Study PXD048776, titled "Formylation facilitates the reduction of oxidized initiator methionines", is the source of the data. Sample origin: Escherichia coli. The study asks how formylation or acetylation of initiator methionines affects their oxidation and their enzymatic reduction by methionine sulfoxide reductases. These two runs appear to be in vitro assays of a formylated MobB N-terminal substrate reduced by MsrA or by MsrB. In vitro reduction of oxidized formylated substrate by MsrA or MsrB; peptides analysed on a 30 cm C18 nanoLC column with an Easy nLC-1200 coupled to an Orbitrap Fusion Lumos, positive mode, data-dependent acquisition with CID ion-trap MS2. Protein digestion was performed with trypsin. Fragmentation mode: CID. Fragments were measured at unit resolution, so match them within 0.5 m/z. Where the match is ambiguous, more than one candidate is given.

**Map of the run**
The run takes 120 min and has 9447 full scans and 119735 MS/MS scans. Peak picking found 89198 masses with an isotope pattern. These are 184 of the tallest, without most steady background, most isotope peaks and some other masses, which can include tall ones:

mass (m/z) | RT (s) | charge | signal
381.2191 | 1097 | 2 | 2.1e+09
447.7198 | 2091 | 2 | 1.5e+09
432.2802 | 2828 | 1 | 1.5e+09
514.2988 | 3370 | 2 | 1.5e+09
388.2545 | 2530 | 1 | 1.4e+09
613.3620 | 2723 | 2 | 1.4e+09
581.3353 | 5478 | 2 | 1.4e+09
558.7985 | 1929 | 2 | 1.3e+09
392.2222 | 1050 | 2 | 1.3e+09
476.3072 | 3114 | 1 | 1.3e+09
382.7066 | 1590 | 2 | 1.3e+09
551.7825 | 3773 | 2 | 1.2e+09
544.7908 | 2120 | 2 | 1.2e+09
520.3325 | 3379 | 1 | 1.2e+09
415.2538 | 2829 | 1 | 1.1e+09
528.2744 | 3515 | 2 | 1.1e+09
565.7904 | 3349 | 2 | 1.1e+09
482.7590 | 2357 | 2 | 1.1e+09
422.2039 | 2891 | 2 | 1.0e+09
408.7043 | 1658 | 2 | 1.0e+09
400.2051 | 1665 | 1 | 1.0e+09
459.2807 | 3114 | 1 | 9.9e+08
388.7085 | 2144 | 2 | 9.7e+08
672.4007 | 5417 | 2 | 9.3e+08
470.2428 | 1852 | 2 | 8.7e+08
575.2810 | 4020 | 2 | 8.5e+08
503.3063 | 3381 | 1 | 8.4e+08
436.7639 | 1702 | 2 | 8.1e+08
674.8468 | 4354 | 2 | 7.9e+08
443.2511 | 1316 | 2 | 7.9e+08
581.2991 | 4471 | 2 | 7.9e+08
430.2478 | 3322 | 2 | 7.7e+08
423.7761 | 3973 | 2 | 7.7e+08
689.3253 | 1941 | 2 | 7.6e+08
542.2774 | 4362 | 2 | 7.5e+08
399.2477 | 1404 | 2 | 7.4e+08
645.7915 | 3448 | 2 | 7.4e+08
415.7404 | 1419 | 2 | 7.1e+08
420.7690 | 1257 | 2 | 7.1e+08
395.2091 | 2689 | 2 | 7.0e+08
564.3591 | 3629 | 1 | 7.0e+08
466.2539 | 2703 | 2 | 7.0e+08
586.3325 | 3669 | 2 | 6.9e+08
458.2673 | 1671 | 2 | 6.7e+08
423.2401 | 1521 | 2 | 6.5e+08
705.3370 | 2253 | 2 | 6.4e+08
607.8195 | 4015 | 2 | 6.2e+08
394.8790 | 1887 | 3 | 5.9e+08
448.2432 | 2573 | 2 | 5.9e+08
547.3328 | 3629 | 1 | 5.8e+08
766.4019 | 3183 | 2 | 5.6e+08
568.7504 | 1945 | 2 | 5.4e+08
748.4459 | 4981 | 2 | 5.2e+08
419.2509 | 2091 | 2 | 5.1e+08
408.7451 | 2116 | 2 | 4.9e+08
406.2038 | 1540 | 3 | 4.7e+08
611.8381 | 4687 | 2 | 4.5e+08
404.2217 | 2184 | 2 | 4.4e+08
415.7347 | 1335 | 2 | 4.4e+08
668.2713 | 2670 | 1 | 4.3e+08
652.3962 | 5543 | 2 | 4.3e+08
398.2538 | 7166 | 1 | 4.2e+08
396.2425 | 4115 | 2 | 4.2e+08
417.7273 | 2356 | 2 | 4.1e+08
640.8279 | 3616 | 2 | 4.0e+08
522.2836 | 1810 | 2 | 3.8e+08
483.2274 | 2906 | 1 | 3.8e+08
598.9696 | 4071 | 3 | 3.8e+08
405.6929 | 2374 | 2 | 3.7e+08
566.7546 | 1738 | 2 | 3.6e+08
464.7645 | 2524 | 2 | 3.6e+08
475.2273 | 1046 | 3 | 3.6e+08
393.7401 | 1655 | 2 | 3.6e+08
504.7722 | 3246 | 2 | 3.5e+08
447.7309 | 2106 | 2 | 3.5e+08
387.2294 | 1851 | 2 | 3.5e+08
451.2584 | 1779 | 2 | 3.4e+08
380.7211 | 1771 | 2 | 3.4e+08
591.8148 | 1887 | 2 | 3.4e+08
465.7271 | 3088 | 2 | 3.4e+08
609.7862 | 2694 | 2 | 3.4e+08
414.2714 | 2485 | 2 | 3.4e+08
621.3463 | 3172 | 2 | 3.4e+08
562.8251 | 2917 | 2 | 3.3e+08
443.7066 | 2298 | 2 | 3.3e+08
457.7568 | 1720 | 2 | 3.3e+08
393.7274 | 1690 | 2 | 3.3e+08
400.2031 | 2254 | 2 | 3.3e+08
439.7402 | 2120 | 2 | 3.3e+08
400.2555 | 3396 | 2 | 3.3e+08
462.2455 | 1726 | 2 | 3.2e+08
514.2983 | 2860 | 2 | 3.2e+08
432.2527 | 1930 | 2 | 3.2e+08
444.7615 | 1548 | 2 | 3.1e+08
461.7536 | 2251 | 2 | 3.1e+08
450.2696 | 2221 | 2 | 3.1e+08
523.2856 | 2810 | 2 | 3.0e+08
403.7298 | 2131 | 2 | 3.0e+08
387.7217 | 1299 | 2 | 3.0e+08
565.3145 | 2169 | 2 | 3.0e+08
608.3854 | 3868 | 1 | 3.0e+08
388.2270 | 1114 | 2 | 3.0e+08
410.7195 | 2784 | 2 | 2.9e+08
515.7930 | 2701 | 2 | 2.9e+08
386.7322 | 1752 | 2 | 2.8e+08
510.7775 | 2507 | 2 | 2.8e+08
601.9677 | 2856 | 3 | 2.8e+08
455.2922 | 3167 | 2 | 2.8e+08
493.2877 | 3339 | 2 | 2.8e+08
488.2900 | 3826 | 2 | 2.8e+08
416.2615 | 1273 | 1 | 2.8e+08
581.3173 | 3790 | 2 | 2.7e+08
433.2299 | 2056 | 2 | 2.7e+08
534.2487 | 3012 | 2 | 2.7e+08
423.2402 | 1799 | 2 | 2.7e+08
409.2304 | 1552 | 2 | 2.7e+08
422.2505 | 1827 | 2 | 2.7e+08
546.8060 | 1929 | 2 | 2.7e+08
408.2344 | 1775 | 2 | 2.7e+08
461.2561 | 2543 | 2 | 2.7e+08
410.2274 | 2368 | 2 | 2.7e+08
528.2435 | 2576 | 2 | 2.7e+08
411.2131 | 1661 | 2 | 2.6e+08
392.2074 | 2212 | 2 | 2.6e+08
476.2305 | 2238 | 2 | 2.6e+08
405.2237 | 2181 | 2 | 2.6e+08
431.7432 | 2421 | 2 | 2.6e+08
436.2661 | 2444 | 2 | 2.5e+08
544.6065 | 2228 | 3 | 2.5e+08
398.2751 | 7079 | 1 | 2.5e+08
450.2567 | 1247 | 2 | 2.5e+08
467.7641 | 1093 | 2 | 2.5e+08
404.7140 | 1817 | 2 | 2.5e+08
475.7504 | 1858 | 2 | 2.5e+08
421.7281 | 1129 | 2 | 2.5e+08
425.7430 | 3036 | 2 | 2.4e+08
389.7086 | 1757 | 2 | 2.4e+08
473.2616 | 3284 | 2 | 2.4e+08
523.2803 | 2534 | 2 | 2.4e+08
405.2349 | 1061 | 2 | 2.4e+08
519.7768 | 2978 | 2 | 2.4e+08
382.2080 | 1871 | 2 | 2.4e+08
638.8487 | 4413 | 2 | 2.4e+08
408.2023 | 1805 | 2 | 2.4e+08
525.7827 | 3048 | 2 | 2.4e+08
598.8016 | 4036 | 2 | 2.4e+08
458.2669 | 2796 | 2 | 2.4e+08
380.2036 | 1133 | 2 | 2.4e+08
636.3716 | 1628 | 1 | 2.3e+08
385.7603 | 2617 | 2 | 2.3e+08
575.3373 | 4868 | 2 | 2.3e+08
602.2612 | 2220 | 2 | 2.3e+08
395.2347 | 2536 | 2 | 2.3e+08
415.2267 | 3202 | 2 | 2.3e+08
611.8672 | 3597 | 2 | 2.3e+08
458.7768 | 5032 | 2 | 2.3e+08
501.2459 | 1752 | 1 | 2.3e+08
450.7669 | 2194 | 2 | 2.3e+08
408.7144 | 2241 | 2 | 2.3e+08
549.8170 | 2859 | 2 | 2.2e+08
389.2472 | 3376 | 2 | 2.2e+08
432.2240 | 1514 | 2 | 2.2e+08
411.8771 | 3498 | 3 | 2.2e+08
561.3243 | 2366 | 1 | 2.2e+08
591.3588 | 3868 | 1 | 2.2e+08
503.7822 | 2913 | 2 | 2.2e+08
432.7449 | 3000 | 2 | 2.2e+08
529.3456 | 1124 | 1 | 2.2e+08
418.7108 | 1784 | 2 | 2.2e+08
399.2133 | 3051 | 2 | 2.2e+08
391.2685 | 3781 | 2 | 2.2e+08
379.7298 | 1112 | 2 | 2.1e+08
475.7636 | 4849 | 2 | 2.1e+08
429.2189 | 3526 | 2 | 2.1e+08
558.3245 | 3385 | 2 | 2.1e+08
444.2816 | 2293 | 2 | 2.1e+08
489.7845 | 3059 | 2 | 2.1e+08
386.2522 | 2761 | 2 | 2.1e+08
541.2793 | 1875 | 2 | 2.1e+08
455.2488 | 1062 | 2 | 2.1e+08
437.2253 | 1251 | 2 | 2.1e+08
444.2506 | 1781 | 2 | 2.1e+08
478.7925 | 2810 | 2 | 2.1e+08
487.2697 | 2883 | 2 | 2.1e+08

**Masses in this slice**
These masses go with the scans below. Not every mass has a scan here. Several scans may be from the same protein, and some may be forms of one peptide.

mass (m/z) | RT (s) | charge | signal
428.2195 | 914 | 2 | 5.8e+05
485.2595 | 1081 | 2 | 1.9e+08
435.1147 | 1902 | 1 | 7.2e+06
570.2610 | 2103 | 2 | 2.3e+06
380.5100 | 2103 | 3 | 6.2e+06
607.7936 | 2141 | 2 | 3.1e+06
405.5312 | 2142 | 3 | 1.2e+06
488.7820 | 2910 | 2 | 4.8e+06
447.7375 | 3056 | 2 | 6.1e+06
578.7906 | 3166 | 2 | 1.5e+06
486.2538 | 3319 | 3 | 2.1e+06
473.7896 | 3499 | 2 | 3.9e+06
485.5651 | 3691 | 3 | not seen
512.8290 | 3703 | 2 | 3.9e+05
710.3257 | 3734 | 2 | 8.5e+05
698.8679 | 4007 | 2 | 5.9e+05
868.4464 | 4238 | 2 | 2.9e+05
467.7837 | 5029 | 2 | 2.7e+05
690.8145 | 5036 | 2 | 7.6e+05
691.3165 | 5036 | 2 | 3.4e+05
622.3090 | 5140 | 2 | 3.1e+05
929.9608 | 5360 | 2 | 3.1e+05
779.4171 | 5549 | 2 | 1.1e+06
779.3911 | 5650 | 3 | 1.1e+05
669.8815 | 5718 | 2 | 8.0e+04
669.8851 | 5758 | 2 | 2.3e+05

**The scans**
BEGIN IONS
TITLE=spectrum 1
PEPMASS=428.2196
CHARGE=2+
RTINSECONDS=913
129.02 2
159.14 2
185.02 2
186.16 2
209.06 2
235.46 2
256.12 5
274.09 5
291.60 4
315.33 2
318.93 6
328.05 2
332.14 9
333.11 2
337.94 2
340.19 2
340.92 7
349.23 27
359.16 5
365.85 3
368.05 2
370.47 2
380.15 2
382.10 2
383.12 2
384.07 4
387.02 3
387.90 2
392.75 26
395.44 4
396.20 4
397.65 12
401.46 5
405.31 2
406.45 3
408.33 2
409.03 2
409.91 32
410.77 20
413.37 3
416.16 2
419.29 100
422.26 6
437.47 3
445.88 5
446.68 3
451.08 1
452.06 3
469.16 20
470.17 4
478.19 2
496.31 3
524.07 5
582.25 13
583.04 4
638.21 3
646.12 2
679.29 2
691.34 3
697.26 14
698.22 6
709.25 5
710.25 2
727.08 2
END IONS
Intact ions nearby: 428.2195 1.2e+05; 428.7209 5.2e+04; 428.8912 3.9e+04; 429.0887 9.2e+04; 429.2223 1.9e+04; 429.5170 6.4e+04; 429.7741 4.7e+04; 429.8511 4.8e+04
Fragment ions:
159.14: b2
256.12: b3-H2O
274.09: b3
291.60: y5++
332.14: y3
349.23: y6++
359.16: a4
387.02: b4
392.75: y7++
419.29: precursor-H2O++
469.16: y4
470.17: y4 M+1
582.25: y5
638.21: b6
691.34: b7-H2O
697.26: y6
698.22: y6 M+1
709.25: b7
710.25: b7 M+1
Peptide: ASDLHNAK 99%
From: Aspartate carbamoyltransferase catalytic subunit (pyrB, P0A788)

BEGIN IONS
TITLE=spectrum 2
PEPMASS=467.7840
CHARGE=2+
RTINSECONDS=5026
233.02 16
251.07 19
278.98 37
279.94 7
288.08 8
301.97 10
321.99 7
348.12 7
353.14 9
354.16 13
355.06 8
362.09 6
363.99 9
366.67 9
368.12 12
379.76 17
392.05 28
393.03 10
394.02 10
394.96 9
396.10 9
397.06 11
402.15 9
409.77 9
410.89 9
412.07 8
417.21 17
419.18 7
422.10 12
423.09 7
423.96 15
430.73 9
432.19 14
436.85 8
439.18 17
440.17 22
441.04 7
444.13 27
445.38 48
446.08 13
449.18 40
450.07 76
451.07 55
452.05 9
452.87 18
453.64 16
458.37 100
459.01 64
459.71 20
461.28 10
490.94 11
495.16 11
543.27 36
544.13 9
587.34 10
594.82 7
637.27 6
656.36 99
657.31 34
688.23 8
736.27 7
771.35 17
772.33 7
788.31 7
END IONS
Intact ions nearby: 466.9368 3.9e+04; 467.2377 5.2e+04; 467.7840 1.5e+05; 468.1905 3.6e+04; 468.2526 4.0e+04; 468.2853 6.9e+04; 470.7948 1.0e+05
Fragment ions:
251.07: a2
278.98: b2
363.99: a3
392.05: b3
393.03: b3 M+1
444.13: y4
458.37: precursor-H2O++
543.27: y5
656.36: y6
657.31: y6 M+1
771.35: y7
772.33: y7 M+1
788.31: b7
Peptide: YDLVAILK 99%
From: Uncharacterized ABC transporter permease YbbP (ybbP, P77504)

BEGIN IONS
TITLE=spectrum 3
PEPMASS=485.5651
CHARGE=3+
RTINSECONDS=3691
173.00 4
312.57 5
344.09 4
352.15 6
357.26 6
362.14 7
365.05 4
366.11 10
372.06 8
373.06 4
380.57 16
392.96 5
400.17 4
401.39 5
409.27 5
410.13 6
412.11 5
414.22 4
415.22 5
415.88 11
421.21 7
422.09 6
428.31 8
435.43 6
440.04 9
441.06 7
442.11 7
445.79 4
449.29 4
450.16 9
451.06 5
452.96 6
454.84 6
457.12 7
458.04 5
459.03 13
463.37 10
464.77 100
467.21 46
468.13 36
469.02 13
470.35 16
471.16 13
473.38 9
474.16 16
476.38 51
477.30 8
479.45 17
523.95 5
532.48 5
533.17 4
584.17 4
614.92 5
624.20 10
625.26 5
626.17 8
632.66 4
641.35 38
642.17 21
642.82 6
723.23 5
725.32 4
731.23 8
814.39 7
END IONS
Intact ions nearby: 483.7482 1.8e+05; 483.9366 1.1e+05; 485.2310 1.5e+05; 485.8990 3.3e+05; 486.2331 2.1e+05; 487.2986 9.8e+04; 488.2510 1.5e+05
Fragment ions:
173.00: b2
362.14: y6++
366.11: b6++
372.06: y3-H2O
415.88: b7++
450.16: b8-H2O++
459.03: b8++
479.45: precursor-H2O+++
624.20: y5
625.26: y5 M+1
641.35: y10++
723.23: y6
731.23: b6
Peptide: ATPQWFVSM[Oxidation]DQK at M+1 30%
From: Isoleucine--tRNA ligase (ileS, P00956), if the peptide is right

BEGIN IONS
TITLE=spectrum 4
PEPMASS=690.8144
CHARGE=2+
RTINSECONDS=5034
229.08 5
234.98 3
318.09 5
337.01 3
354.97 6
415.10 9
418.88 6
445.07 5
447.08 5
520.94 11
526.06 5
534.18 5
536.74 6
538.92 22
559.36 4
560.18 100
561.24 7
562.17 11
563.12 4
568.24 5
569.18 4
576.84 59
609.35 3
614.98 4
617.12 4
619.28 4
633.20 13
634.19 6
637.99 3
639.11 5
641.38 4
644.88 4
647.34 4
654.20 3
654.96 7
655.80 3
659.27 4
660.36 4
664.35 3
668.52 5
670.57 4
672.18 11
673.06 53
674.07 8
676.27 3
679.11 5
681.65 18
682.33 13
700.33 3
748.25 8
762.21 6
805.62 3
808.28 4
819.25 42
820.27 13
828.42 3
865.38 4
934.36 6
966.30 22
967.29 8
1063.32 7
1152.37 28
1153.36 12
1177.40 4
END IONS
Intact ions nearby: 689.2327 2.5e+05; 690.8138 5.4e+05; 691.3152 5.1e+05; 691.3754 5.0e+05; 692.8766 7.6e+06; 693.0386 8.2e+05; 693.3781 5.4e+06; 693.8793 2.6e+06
Fragment ions:
229.08: b2
318.09: y3
415.10: b3
447.08: y4
534.18: a4
562.17: b4
563.12: b4 M+1
576.84: y9++
619.28: b5
633.20: y5
634.19: y5 M+1
681.65: precursor-H2O++
748.25: b6
762.21: y6
819.25: y7
820.27: y7 M+1
934.36: b7
966.30: y8
967.29: y8 M+1
1063.32: b8
1152.37: y9
1153.36: y9 M+1
1177.40: b9
Peptide: VEWFGEWENGK 99%
From: Guanine deaminase (guaD, P76641)

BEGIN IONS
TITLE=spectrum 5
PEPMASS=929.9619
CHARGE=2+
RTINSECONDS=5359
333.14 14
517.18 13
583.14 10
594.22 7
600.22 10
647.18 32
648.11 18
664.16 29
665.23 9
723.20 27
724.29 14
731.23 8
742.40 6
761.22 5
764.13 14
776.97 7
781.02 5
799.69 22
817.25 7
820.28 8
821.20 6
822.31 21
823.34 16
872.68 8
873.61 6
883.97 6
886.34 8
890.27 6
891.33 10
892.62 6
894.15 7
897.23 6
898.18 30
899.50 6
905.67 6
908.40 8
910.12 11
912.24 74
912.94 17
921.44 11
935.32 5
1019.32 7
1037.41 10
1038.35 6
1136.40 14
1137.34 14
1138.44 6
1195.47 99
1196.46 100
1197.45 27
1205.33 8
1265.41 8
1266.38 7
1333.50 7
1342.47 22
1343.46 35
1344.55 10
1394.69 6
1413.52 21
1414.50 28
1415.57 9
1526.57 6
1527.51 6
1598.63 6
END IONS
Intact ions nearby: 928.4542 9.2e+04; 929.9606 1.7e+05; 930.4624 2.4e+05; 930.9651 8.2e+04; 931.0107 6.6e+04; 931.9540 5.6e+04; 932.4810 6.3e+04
Fragment ions:
333.14: b3
517.18: b5
594.22: y5
647.18: b6-NH3
664.16: b6
665.23: b6 M+1
723.20: y6
724.29: y6 M+1
761.22: b7
822.31: y7
935.32: y8
1019.32: b9-H2O
1037.41: b9
1038.35: b9 M+1
1136.40: b10
1195.47: y10
1265.41: b11
1266.38: b11 M+1
1342.47: y11
1413.52: y12
1526.57: y13
1527.51: y13 M+1
Peptide: NFALAM[Oxidation]PYLVEQGFSR 99%
From: Glycerol-3-phosphate transporter (glpT, P08194)

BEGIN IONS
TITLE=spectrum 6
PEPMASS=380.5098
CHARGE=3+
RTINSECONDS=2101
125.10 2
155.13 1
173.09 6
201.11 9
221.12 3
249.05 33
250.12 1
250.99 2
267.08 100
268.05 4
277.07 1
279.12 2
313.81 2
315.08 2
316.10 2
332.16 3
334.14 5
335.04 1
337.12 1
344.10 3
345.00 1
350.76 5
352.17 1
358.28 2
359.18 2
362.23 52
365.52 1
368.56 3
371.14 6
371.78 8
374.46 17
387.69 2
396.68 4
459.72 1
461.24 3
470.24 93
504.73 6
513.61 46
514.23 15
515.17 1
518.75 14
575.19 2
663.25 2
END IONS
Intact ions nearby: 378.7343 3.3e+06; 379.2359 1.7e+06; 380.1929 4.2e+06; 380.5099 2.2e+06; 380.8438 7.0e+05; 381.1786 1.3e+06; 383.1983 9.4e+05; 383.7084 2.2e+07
Fragment ions:
173.09: a2
201.11: b2
332.16: y5++
374.46: precursor-H2O+++
396.68: y6++
470.24: y7++
513.61: y8++
663.25: y5
Peptide: LSFETSM[Dioxidation]HR 85%
From: Aspartate carbamoyltransferase catalytic subunit (pyrB, P0A788)

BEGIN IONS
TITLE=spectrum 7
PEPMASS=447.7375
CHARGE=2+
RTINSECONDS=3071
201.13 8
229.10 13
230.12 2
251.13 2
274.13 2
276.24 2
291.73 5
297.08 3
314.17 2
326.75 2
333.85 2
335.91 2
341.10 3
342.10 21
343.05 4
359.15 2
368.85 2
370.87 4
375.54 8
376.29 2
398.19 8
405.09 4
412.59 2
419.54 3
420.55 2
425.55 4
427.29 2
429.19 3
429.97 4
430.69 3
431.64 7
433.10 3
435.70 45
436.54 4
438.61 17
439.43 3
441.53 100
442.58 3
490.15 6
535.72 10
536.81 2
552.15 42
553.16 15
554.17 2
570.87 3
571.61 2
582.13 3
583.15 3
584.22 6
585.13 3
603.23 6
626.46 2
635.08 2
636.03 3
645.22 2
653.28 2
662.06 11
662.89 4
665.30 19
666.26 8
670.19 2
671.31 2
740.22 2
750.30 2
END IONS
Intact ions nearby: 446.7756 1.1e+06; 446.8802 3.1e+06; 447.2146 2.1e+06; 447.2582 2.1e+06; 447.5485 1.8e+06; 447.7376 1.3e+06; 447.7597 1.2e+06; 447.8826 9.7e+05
Fragment ions:
375.54: y6++
405.09: b4
438.61: precursor-H2O++
490.15: y4
603.23: y5
Peptide: GSFIDVTR 90%
From: Guanine deaminase (guaD, P76641)

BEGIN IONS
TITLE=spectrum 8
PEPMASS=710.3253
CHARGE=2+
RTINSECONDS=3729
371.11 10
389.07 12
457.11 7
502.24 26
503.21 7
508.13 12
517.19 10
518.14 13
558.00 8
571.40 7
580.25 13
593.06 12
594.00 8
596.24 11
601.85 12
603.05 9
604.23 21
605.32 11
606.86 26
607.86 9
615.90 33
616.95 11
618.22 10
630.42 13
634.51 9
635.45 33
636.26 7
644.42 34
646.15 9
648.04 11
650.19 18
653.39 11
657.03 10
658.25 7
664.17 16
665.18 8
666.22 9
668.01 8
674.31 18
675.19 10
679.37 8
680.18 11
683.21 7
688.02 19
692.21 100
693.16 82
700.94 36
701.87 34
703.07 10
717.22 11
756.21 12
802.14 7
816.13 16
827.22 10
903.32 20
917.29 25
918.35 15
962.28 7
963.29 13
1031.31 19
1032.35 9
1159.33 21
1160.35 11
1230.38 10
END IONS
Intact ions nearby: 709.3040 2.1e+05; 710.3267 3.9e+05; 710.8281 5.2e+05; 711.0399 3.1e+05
Fragment ions:
371.11: y4-H2O
389.07: y4 or b4-H2O
517.19: y5
593.06: b5
615.90: b10++
644.42: b11++
664.17: y6
665.18: y6 M+1
700.94: precursor-H2O++
756.21: b6
827.22: y7
903.32: b7
1031.31: b8
1032.35: b8 M+1
1159.33: b9
1160.35: b9 M+1
1230.38: b10
Peptide: TPHAWYFQQAGN 99%
From: Aspartate carbamoyltransferase catalytic subunit (pyrB, P0A788)

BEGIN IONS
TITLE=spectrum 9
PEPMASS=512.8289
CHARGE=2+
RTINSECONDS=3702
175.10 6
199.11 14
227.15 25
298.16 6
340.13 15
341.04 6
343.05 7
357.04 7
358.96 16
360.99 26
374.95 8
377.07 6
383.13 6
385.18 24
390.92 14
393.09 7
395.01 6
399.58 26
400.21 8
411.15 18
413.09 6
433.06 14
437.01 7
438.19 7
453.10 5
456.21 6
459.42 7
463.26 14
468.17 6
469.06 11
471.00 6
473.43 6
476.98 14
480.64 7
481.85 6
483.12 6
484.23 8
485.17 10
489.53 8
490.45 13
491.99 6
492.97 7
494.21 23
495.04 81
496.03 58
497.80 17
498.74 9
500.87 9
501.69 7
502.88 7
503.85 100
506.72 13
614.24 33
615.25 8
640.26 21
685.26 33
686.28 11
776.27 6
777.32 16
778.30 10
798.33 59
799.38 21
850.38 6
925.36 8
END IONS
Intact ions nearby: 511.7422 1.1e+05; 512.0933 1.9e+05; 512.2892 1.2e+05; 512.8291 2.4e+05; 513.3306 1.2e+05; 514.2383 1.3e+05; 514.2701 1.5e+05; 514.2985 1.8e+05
Fragment ions:
175.10: y1
199.11: a2
227.15: b2
340.13: b3
343.05: y6++
385.18: y3
393.09: b4-H2O
399.58: y7++
411.15: b4
456.21: y8++
484.23: a5
494.21: b5-H2O
503.85: precursor-H2O++
614.24: y5
615.25: y5 M+1
640.26: b6
685.26: y6
686.28: y6 M+1
798.33: y7
799.38: y7 M+1
850.38: b8
Peptide: LLLATQPLR 98%
From: Uncharacterized ABC transporter permease YbbP (ybbP, P77504)

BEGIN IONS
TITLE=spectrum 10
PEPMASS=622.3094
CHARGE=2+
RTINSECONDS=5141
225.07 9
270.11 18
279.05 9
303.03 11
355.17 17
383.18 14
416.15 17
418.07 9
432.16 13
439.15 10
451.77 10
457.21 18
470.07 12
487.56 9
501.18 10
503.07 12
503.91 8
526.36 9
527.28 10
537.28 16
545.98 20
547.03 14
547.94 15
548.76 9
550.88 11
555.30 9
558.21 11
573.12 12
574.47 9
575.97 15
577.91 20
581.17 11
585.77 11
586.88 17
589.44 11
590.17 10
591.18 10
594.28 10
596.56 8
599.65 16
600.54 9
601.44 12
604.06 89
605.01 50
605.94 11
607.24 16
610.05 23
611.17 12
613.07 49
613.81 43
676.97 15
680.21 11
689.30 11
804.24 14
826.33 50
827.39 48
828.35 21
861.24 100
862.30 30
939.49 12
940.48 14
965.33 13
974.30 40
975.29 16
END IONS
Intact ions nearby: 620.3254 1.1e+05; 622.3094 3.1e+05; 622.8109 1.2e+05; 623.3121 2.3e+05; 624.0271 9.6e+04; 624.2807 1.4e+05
Fragment ions:
270.11: b3
279.05: y2
355.17: a4
383.18: b4
416.15: y3
503.07: y4
537.28: b6-H2O or y9++
555.30: b6
613.07: precursor-H2O++
689.30: y5
804.24: y6
861.24: y7
862.30: y7 M+1
965.33: b9
974.30: y8
975.29: y8 M+1
Peptide: LGVLGDWSHPY 99%
From: Isoleucine--tRNA ligase (ileS, P00956)

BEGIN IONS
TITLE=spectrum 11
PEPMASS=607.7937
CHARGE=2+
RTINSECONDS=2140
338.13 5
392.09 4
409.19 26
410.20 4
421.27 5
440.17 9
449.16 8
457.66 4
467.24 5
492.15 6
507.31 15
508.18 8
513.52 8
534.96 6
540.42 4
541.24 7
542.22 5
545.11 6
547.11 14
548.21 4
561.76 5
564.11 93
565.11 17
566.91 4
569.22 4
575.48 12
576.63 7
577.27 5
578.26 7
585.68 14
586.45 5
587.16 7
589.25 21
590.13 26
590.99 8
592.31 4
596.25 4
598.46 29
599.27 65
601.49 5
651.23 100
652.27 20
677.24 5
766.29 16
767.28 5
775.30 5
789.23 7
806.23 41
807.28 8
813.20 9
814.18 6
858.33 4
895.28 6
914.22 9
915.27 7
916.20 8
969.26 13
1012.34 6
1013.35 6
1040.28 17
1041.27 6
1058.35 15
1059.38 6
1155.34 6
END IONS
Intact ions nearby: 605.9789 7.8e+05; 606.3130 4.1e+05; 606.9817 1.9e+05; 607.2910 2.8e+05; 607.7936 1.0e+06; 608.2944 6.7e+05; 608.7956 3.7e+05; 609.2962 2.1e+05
Fragment ions:
392.09: y3-NH3
409.19: y3
410.20: y3 M+1
449.16: b3
547.11: b4-NH3
548.21: b4-NH3 M+1
564.11: b4
565.11: b4 M+1
598.46: precursor-H2O++
651.23: y5
652.27: y5 M+1
677.24: b5
766.29: y6
767.28: y6 M+1
789.23: b6-NH3
806.23: b6
807.28: b6 M+1
895.28: y7
969.26: b7
1012.34: a8
1040.28: b8
1058.35: y8
1059.38: y8 M+1
Peptide: RYEDLEYAR 99%
From: Guanine deaminase (guaD, P76641)

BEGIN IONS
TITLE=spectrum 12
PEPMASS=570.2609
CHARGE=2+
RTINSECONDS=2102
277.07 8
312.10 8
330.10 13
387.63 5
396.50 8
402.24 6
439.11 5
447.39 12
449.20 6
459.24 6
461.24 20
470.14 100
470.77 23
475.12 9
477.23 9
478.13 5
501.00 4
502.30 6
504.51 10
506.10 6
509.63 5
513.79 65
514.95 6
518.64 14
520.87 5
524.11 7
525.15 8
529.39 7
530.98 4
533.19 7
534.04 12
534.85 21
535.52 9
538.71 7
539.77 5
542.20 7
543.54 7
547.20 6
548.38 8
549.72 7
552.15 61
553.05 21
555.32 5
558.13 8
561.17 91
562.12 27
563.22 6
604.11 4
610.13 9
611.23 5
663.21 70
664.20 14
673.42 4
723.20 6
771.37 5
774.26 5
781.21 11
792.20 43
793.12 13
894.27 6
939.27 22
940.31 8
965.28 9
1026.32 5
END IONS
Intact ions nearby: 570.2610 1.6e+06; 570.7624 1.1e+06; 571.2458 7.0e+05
Same neutral mass as scan 6, at another charge and at about the same time. Recurring here: that scan's y5, y6++, y7++ and y8++.
Fragment ions:
312.10: y2
330.10: b3-H2O
396.50: y6++
459.24: b4-H2O
461.24: y7-H2O++
470.14: y7++
475.12: y3
477.23: b4
513.79: y8++
561.17: precursor-H2O++
562.12: y4
563.22: y4 M+1
663.21: y5
664.20: y5 M+1
774.26: y6-H2O
792.20: y6
793.12: y6 M+1
939.27: y7
940.31: y7 M+1
965.28: b8
1026.32: y8
Peptide: LSFETSM[Dioxidation]HR 90%
From: Aspartate carbamoyltransferase catalytic subunit (pyrB, P0A788)

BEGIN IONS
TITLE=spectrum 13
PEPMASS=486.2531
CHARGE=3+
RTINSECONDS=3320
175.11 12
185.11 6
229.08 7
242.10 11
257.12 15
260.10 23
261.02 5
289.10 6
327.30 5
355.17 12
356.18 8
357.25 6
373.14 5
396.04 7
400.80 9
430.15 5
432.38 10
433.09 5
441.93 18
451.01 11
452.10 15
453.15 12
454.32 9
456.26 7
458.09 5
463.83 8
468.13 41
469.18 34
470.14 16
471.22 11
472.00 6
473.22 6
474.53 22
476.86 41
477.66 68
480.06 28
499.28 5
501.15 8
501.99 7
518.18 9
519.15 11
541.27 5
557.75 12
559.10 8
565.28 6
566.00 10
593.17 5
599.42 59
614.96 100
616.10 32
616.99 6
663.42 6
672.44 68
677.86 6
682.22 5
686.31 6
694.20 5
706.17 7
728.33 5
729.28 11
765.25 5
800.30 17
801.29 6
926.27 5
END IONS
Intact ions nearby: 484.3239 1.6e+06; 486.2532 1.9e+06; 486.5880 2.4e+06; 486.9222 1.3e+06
Fragment ions:
229.08: b2
242.10: y2-H2O
260.10: y2
432.38: y4
456.26: b4
463.83: b8++
557.75: y10++
593.17: b5
599.42: b11++
614.96: y11++
672.44: y12++
694.20: y6
765.25: y7
Peptide: LDNLHVAM[Dioxidation]VGDLK 90%
From: Aspartate carbamoyltransferase catalytic subunit (pyrB, P0A788)

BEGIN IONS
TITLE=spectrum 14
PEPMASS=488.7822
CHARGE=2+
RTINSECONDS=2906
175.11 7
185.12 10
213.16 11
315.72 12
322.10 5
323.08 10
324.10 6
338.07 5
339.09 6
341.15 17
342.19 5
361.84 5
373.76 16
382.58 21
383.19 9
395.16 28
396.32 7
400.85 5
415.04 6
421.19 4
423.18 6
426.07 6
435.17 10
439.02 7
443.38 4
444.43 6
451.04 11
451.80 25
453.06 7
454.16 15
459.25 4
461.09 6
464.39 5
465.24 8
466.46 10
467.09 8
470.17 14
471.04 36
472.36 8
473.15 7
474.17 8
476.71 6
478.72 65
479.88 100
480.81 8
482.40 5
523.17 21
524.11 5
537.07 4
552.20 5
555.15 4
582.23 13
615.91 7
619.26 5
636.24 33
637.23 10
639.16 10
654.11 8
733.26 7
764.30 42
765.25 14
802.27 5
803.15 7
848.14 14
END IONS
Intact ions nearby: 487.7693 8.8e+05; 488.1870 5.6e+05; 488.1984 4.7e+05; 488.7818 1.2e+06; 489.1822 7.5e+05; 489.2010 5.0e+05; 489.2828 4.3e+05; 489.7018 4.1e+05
Fragment ions:
175.11: y1
185.12: a2
213.16: b2
323.08: b3-H2O
338.07: y2
341.15: b3
382.58: y6++
395.16: y3
396.32: y3 M+1
454.16: b4
479.88: precursor-H2O++
523.17: y4
524.11: y4 M+1
582.23: b5
619.26: y5-NH3
636.24: y5
637.23: y5 M+1
639.16: b6
764.30: y6
765.25: y6 M+1
802.27: b7
Peptide: VLQLQGYR 99%
From: Guanine deaminase (guaD, P76641)

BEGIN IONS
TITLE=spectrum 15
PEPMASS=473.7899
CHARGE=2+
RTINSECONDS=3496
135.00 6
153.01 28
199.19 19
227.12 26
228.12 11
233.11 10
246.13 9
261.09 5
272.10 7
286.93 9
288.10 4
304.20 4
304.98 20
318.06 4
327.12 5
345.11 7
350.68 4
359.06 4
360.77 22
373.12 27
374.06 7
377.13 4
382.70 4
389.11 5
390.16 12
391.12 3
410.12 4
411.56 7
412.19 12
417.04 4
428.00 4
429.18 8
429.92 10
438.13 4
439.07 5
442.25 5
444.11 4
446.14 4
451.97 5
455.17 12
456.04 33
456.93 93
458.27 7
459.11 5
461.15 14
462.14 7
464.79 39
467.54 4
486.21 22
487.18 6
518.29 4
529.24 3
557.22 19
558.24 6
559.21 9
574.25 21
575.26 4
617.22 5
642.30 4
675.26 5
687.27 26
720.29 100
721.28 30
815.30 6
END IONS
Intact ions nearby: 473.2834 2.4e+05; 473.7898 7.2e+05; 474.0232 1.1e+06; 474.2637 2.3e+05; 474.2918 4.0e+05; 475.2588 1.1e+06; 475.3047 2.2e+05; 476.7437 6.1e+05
Fragment ions:
199.19: a2
227.12: b2
272.10: y2
360.77: y6++
373.12: y3
374.06: y3 M+1
390.16: b3
391.12: b3 M+1
461.15: b4
464.79: precursor-H2O++
486.21: y4
487.18: y4 M+1
557.22: y5
558.24: y5 M+1
574.25: b5
575.26: b5 M+1
675.26: b6
720.29: y6
721.28: y6 M+1
815.30: y7-H2O
Peptide: LLYAITPR 99%
From: Guanine deaminase (guaD, P76641)

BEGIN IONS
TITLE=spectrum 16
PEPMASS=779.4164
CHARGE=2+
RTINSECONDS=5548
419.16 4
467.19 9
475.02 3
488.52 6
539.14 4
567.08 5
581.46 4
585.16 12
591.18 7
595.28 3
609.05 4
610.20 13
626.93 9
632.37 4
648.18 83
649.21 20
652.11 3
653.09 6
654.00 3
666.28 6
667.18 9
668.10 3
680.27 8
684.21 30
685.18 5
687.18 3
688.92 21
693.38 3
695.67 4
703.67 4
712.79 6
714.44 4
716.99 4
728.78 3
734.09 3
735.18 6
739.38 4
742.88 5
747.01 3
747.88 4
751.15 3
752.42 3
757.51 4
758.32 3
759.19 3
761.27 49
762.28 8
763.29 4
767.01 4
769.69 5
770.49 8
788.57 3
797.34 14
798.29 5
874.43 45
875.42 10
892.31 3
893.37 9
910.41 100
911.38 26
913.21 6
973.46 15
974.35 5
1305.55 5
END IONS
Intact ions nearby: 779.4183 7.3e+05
Fragment ions:
567.08: b6-H2O
585.16: b6
591.18: y5
648.18: y6
649.21: y6 M+1
666.28: b7-H2O
667.18: b7-NH3
668.10: b7-NH3 M+1
684.21: b7
685.18: b7 M+1
761.27: y7
762.28: y7 M+1
770.49: precursor-H2O++
797.34: b8
798.29: b8 M+1
874.43: y8
875.42: y8 M+1
892.31: b9-H2O
893.37: b9-NH3
910.41: b9
911.38: b9 M+1
973.46: y9
974.35: y9 M+1
1305.55: b13
Peptide: GQNADVVLLGPQIAY 90%
From: PTS system N,N'-diacetylchitobiose-specific EIIB component (chbB, P69830)

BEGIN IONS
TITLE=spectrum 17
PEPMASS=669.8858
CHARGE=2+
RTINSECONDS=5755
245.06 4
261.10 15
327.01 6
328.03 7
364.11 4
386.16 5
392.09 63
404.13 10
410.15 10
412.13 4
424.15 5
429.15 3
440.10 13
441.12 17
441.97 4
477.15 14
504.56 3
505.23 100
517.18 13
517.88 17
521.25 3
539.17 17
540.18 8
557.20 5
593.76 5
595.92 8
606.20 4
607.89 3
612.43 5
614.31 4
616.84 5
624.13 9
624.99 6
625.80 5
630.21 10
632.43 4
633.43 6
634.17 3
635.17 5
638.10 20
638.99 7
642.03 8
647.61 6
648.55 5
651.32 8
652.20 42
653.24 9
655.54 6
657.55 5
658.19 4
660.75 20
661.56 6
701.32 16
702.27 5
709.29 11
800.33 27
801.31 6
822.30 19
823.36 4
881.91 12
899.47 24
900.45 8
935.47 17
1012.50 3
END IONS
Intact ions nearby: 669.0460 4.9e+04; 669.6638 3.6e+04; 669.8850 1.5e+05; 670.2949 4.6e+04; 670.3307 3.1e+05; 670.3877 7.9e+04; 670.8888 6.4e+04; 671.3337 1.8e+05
Fragment ions:
327.01: b3
386.16: y3-H2O
392.09: y7-H2O++
404.13: y3
412.13: a4
440.10: b4
441.12: y8-H2O++
517.18: y4
521.25: b5-H2O
539.17: b5
630.21: y5
638.10: b6
638.99: b6 M+1
660.75: precursor-H2O++
701.32: y6
702.27: y6 M+1
709.29: b7
800.33: y7
801.31: y7 M+1
822.30: b8
823.36: b8 M+1
899.47: y8
900.45: y8 M+1
935.47: b9
1012.50: y9
Peptide: [Delta:H(2)C(2)]-ANDIVVALLQEK 90%
From: Isoleucine--tRNA ligase (ileS, P00956)

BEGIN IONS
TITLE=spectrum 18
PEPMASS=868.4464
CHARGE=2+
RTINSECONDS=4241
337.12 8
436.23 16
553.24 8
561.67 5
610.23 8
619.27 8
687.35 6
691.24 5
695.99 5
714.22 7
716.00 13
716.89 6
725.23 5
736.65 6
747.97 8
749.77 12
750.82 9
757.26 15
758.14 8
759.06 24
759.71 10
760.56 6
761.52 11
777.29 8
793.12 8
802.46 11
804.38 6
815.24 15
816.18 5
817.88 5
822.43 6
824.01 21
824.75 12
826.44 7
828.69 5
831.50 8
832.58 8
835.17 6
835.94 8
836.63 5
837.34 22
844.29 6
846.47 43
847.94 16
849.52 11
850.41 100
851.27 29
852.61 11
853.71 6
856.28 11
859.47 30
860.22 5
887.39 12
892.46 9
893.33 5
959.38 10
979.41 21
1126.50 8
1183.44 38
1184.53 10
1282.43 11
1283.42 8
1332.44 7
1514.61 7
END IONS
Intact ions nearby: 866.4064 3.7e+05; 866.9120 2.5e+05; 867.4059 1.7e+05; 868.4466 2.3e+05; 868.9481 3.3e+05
Fragment ions:
337.12: b4-H2O
436.23: b5-H2O
553.24: b6
610.23: b7
619.27: y6
691.24: y14++
757.26: b8
758.14: b8 M+1
761.52: y16-H2O++
777.29: y8
826.44: b9-H2O
844.29: b9
859.47: precursor-H2O++
892.46: y9
893.33: y9 M+1
959.38: b10
979.41: y10
1126.50: y11
1183.44: y12
1184.53: y12 M+1
1282.43: y13
1283.42: y13 M+1
1332.44: b14
1514.61: b16-H2O
Peptide: [Delta:H(2)C(2)]-LGASVVGFSDSANTSLGK 85%
From: Aspartate carbamoyltransferase catalytic subunit (pyrB, P0A788)

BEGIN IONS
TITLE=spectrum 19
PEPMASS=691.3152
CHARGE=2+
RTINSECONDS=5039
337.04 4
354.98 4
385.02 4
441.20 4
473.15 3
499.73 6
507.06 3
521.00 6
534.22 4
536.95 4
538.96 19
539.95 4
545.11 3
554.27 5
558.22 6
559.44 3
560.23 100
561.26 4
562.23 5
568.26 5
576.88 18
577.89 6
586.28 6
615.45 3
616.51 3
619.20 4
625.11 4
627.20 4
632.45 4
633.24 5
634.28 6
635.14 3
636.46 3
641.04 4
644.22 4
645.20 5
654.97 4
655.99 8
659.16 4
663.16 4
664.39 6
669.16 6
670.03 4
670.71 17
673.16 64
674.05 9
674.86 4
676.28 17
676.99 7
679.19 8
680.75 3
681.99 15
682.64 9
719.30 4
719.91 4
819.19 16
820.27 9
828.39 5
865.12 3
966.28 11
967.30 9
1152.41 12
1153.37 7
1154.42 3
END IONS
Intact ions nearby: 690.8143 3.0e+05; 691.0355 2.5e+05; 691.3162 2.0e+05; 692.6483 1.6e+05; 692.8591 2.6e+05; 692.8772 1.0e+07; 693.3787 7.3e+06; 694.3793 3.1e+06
Fragment ions:
534.22: a4
562.23: b4
576.88: y9++
619.20: b5
633.24: y5
681.99: precursor-H2O++
682.64: precursor-NH3++
819.19: y7
820.27: y7 M+1
966.28: y8
1152.41: y9
1153.37: y9 M+1
Peptide: VEWFGEWENGK at M+1 80%
From: Guanine deaminase (guaD, P76641), if the peptide is right

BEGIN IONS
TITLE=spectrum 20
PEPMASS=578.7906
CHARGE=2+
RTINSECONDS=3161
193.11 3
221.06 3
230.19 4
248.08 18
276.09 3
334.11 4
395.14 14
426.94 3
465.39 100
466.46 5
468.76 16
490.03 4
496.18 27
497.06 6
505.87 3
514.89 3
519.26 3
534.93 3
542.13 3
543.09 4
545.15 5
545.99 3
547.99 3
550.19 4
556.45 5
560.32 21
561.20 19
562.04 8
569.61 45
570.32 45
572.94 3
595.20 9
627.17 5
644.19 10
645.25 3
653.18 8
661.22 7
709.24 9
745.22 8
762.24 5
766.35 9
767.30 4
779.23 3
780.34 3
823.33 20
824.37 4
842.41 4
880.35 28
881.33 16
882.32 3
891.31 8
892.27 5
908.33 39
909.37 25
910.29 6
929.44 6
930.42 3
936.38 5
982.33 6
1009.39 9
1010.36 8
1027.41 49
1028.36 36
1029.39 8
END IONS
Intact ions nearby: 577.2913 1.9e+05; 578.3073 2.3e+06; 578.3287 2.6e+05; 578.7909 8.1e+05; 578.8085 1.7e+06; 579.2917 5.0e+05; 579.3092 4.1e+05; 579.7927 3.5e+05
Fragment ions:
193.11: a2
221.06: b2
334.11: b3
395.14: y3
468.76: y8++
496.18: y4
497.06: y4 M+1
545.15: b5-NH3
550.19: y9++
569.61: precursor-H2O++
595.20: y5
644.19: b6-NH3
645.25: b6-NH3 M+1
661.22: b6
709.24: y6
745.22: b7-NH3
762.24: b7
823.33: y7
824.37: y7 M+1
936.38: y8
982.33: b9
Peptide: GYLNNVTGYR 99%
From: (S)-ureidoglycine aminohydrolase (allE, P75713)

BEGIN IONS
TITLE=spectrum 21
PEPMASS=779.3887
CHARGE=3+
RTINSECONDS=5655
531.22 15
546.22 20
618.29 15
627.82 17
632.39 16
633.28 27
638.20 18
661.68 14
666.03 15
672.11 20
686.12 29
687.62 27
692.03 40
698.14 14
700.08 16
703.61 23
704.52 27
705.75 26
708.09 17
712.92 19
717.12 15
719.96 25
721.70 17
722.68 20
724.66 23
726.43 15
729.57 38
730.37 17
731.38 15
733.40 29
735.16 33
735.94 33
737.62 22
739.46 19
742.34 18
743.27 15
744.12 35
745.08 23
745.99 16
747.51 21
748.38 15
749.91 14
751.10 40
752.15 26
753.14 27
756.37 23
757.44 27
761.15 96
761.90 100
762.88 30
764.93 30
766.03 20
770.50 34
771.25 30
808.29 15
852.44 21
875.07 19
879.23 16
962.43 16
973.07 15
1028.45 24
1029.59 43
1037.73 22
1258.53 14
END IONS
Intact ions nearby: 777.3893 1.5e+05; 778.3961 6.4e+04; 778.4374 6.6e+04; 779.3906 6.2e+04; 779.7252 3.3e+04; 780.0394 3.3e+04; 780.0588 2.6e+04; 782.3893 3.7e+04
Fragment ions:
531.22: y10++
546.22: y4
633.28: y5
704.52: y6
729.57: y13++
751.10: b14-H2O++
764.93: y14++
808.29: b7
852.44: b16++
875.07: y16++
962.43: y9
1037.73: y19++
Peptide: YVPVEGYAPWLVSGNASELER 90%
From: (S)-ureidoglycine aminohydrolase (allE, P75713)

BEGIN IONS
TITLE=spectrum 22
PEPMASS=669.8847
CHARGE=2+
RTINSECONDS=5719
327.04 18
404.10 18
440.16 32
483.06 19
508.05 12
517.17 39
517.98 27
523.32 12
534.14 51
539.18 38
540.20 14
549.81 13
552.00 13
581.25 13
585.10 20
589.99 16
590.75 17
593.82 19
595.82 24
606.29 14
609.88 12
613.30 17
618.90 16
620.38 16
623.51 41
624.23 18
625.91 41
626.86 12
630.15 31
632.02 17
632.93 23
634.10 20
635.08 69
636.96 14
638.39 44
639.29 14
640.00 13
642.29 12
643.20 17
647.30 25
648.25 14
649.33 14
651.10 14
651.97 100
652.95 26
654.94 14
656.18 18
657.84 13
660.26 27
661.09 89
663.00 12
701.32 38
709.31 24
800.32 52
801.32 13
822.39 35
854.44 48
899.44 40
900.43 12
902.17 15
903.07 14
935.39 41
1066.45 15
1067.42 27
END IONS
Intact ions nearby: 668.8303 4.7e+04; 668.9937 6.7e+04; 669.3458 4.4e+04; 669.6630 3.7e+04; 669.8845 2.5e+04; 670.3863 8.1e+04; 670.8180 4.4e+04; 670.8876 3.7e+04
Same precursor as scan 17. Shared peaks include that scan's b8, b9, y3, y4, y5, y6, y7 and y8.
Fragment ions:
327.04: b3
404.10: y3
440.16: b4
517.17: y4
539.18: b5
540.20: b5 M+1
613.30: y5-NH3
630.15: y5
638.39: b6
639.29: b6 M+1
661.09: precursor-H2O++
701.32: y6
709.31: b7
800.32: y7
801.32: y7 M+1
822.39: b8
899.44: y8
900.43: y8 M+1
935.39: b9
Peptide: [Delta:H(2)C(2)]-ANDIVVALLQEK 80%
From: Isoleucine--tRNA ligase (ileS, P00956), if the peptide is right

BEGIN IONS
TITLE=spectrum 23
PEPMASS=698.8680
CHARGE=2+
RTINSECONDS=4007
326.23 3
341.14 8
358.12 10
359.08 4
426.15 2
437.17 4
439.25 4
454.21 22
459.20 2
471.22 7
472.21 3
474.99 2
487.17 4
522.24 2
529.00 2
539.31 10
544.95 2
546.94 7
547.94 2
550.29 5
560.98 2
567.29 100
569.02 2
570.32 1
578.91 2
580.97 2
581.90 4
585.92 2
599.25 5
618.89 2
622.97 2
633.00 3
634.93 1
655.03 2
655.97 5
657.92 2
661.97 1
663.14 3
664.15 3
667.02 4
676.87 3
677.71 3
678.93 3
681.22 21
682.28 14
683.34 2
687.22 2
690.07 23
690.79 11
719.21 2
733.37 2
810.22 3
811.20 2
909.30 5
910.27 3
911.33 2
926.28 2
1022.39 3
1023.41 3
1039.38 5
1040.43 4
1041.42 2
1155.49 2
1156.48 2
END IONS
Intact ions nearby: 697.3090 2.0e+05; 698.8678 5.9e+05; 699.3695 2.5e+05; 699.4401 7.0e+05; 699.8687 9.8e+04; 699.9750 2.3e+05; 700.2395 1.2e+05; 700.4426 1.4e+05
Fragment ions:
341.14: y3-NH3
358.12: y3
454.21: y4-NH3
471.22: y4
472.21: y4 M+1
690.07: precursor-H2O++
690.79: precursor-NH3++
810.22: b6-NH3
811.20: b6-NH3 M+1
909.30: b7-NH3
910.27: b7-NH3 M+1
926.28: b7
1022.39: b8-NH3
1039.38: b8
Peptide: QIFM[Oxidation]QYVLPNK 99%
From: Glycerol-3-phosphate transporter (glpT, P08194)

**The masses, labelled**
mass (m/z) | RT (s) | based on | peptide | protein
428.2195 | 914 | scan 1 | ASDLHNAK | pyrB
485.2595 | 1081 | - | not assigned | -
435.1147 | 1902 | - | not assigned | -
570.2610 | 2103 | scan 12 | LSFETSM[Dioxidation]HR | pyrB
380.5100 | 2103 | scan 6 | LSFETSM[Dioxidation]HR | pyrB
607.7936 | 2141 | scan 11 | RYEDLEYAR | guaD
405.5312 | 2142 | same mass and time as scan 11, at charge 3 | RYEDLEYAR | guaD
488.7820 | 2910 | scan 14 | VLQLQGYR | guaD
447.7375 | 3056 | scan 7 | GSFIDVTR | guaD
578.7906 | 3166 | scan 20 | GYLNNVTGYR | allE
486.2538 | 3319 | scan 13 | LDNLHVAM[Dioxidation]VGDLK | pyrB
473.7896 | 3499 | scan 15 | LLYAITPR | guaD
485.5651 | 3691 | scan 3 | ATPQWFVSM[Oxidation]DQK at M+1 (only a guess) | ileS, if the peptide is right
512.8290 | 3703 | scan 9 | LLLATQPLR | ybbP
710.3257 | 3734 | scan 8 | TPHAWYFQQAGN | pyrB
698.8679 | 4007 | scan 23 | QIFM[Oxidation]QYVLPNK | glpT
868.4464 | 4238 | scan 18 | [Delta:H(2)C(2)]-LGASVVGFSDSANTSLGK | pyrB
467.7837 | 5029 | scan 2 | YDLVAILK | ybbP
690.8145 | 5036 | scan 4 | VEWFGEWENGK | guaD
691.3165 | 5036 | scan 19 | VEWFGEWENGK at M+1 (uncertain) | guaD, if the peptide is right
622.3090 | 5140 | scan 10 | LGVLGDWSHPY | ileS
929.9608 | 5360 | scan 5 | NFALAM[Oxidation]PYLVEQGFSR | glpT
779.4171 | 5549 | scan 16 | GQNADVVLLGPQIAY | chbB
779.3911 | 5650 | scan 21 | YVPVEGYAPWLVSGNASELER | allE
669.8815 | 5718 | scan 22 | [Delta:H(2)C(2)]-ANDIVVALLQEK (uncertain) | ileS, if the peptide is right
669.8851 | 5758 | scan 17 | [Delta:H(2)C(2)]-ANDIVVALLQEK | ileS

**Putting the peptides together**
- Scans 1, 6, 8, 12, 13 and 18: 5 peptides of Aspartate carbamoyltransferase catalytic subunit (pyrB, P0A788). These scans cover residues 58-84, 153-165, 252-259 and 281-292 of its 311 residues.
- Scans 2 and 9: 2 peptides of Uncharacterized ABC transporter permease YbbP (ybbP, P77504). These scans cover residues 271-278 and 358-366 of its 804 residues.
- Scans 4, 7, 11, 14 and 15: 5 peptides of Guanine deaminase (guaD, P76641). These scans cover residues 13-20, 47-57, 112-120, 202-209 and 346-353 of its 439 residues. Scan 19 may belong here too.
- Scans 5 and 23: 2 peptides of Glycerol-3-phosphate transporter (glpT, P08194). These scans cover residues 47-62 and 243-253 of its 452 residues.
- Scans 10 and 17: 2 peptides of Isoleucine--tRNA ligase (ileS, P00956). These scans cover residues 144-154 and 379-390 of its 938 residues. Scans 3 and 22 may belong here too.
- Scans 20 and 21: 2 peptides of (S)-ureidoglycine aminohydrolase (allE, P75713). These scans cover residues 2-11 and 136-156 of its 261 residues.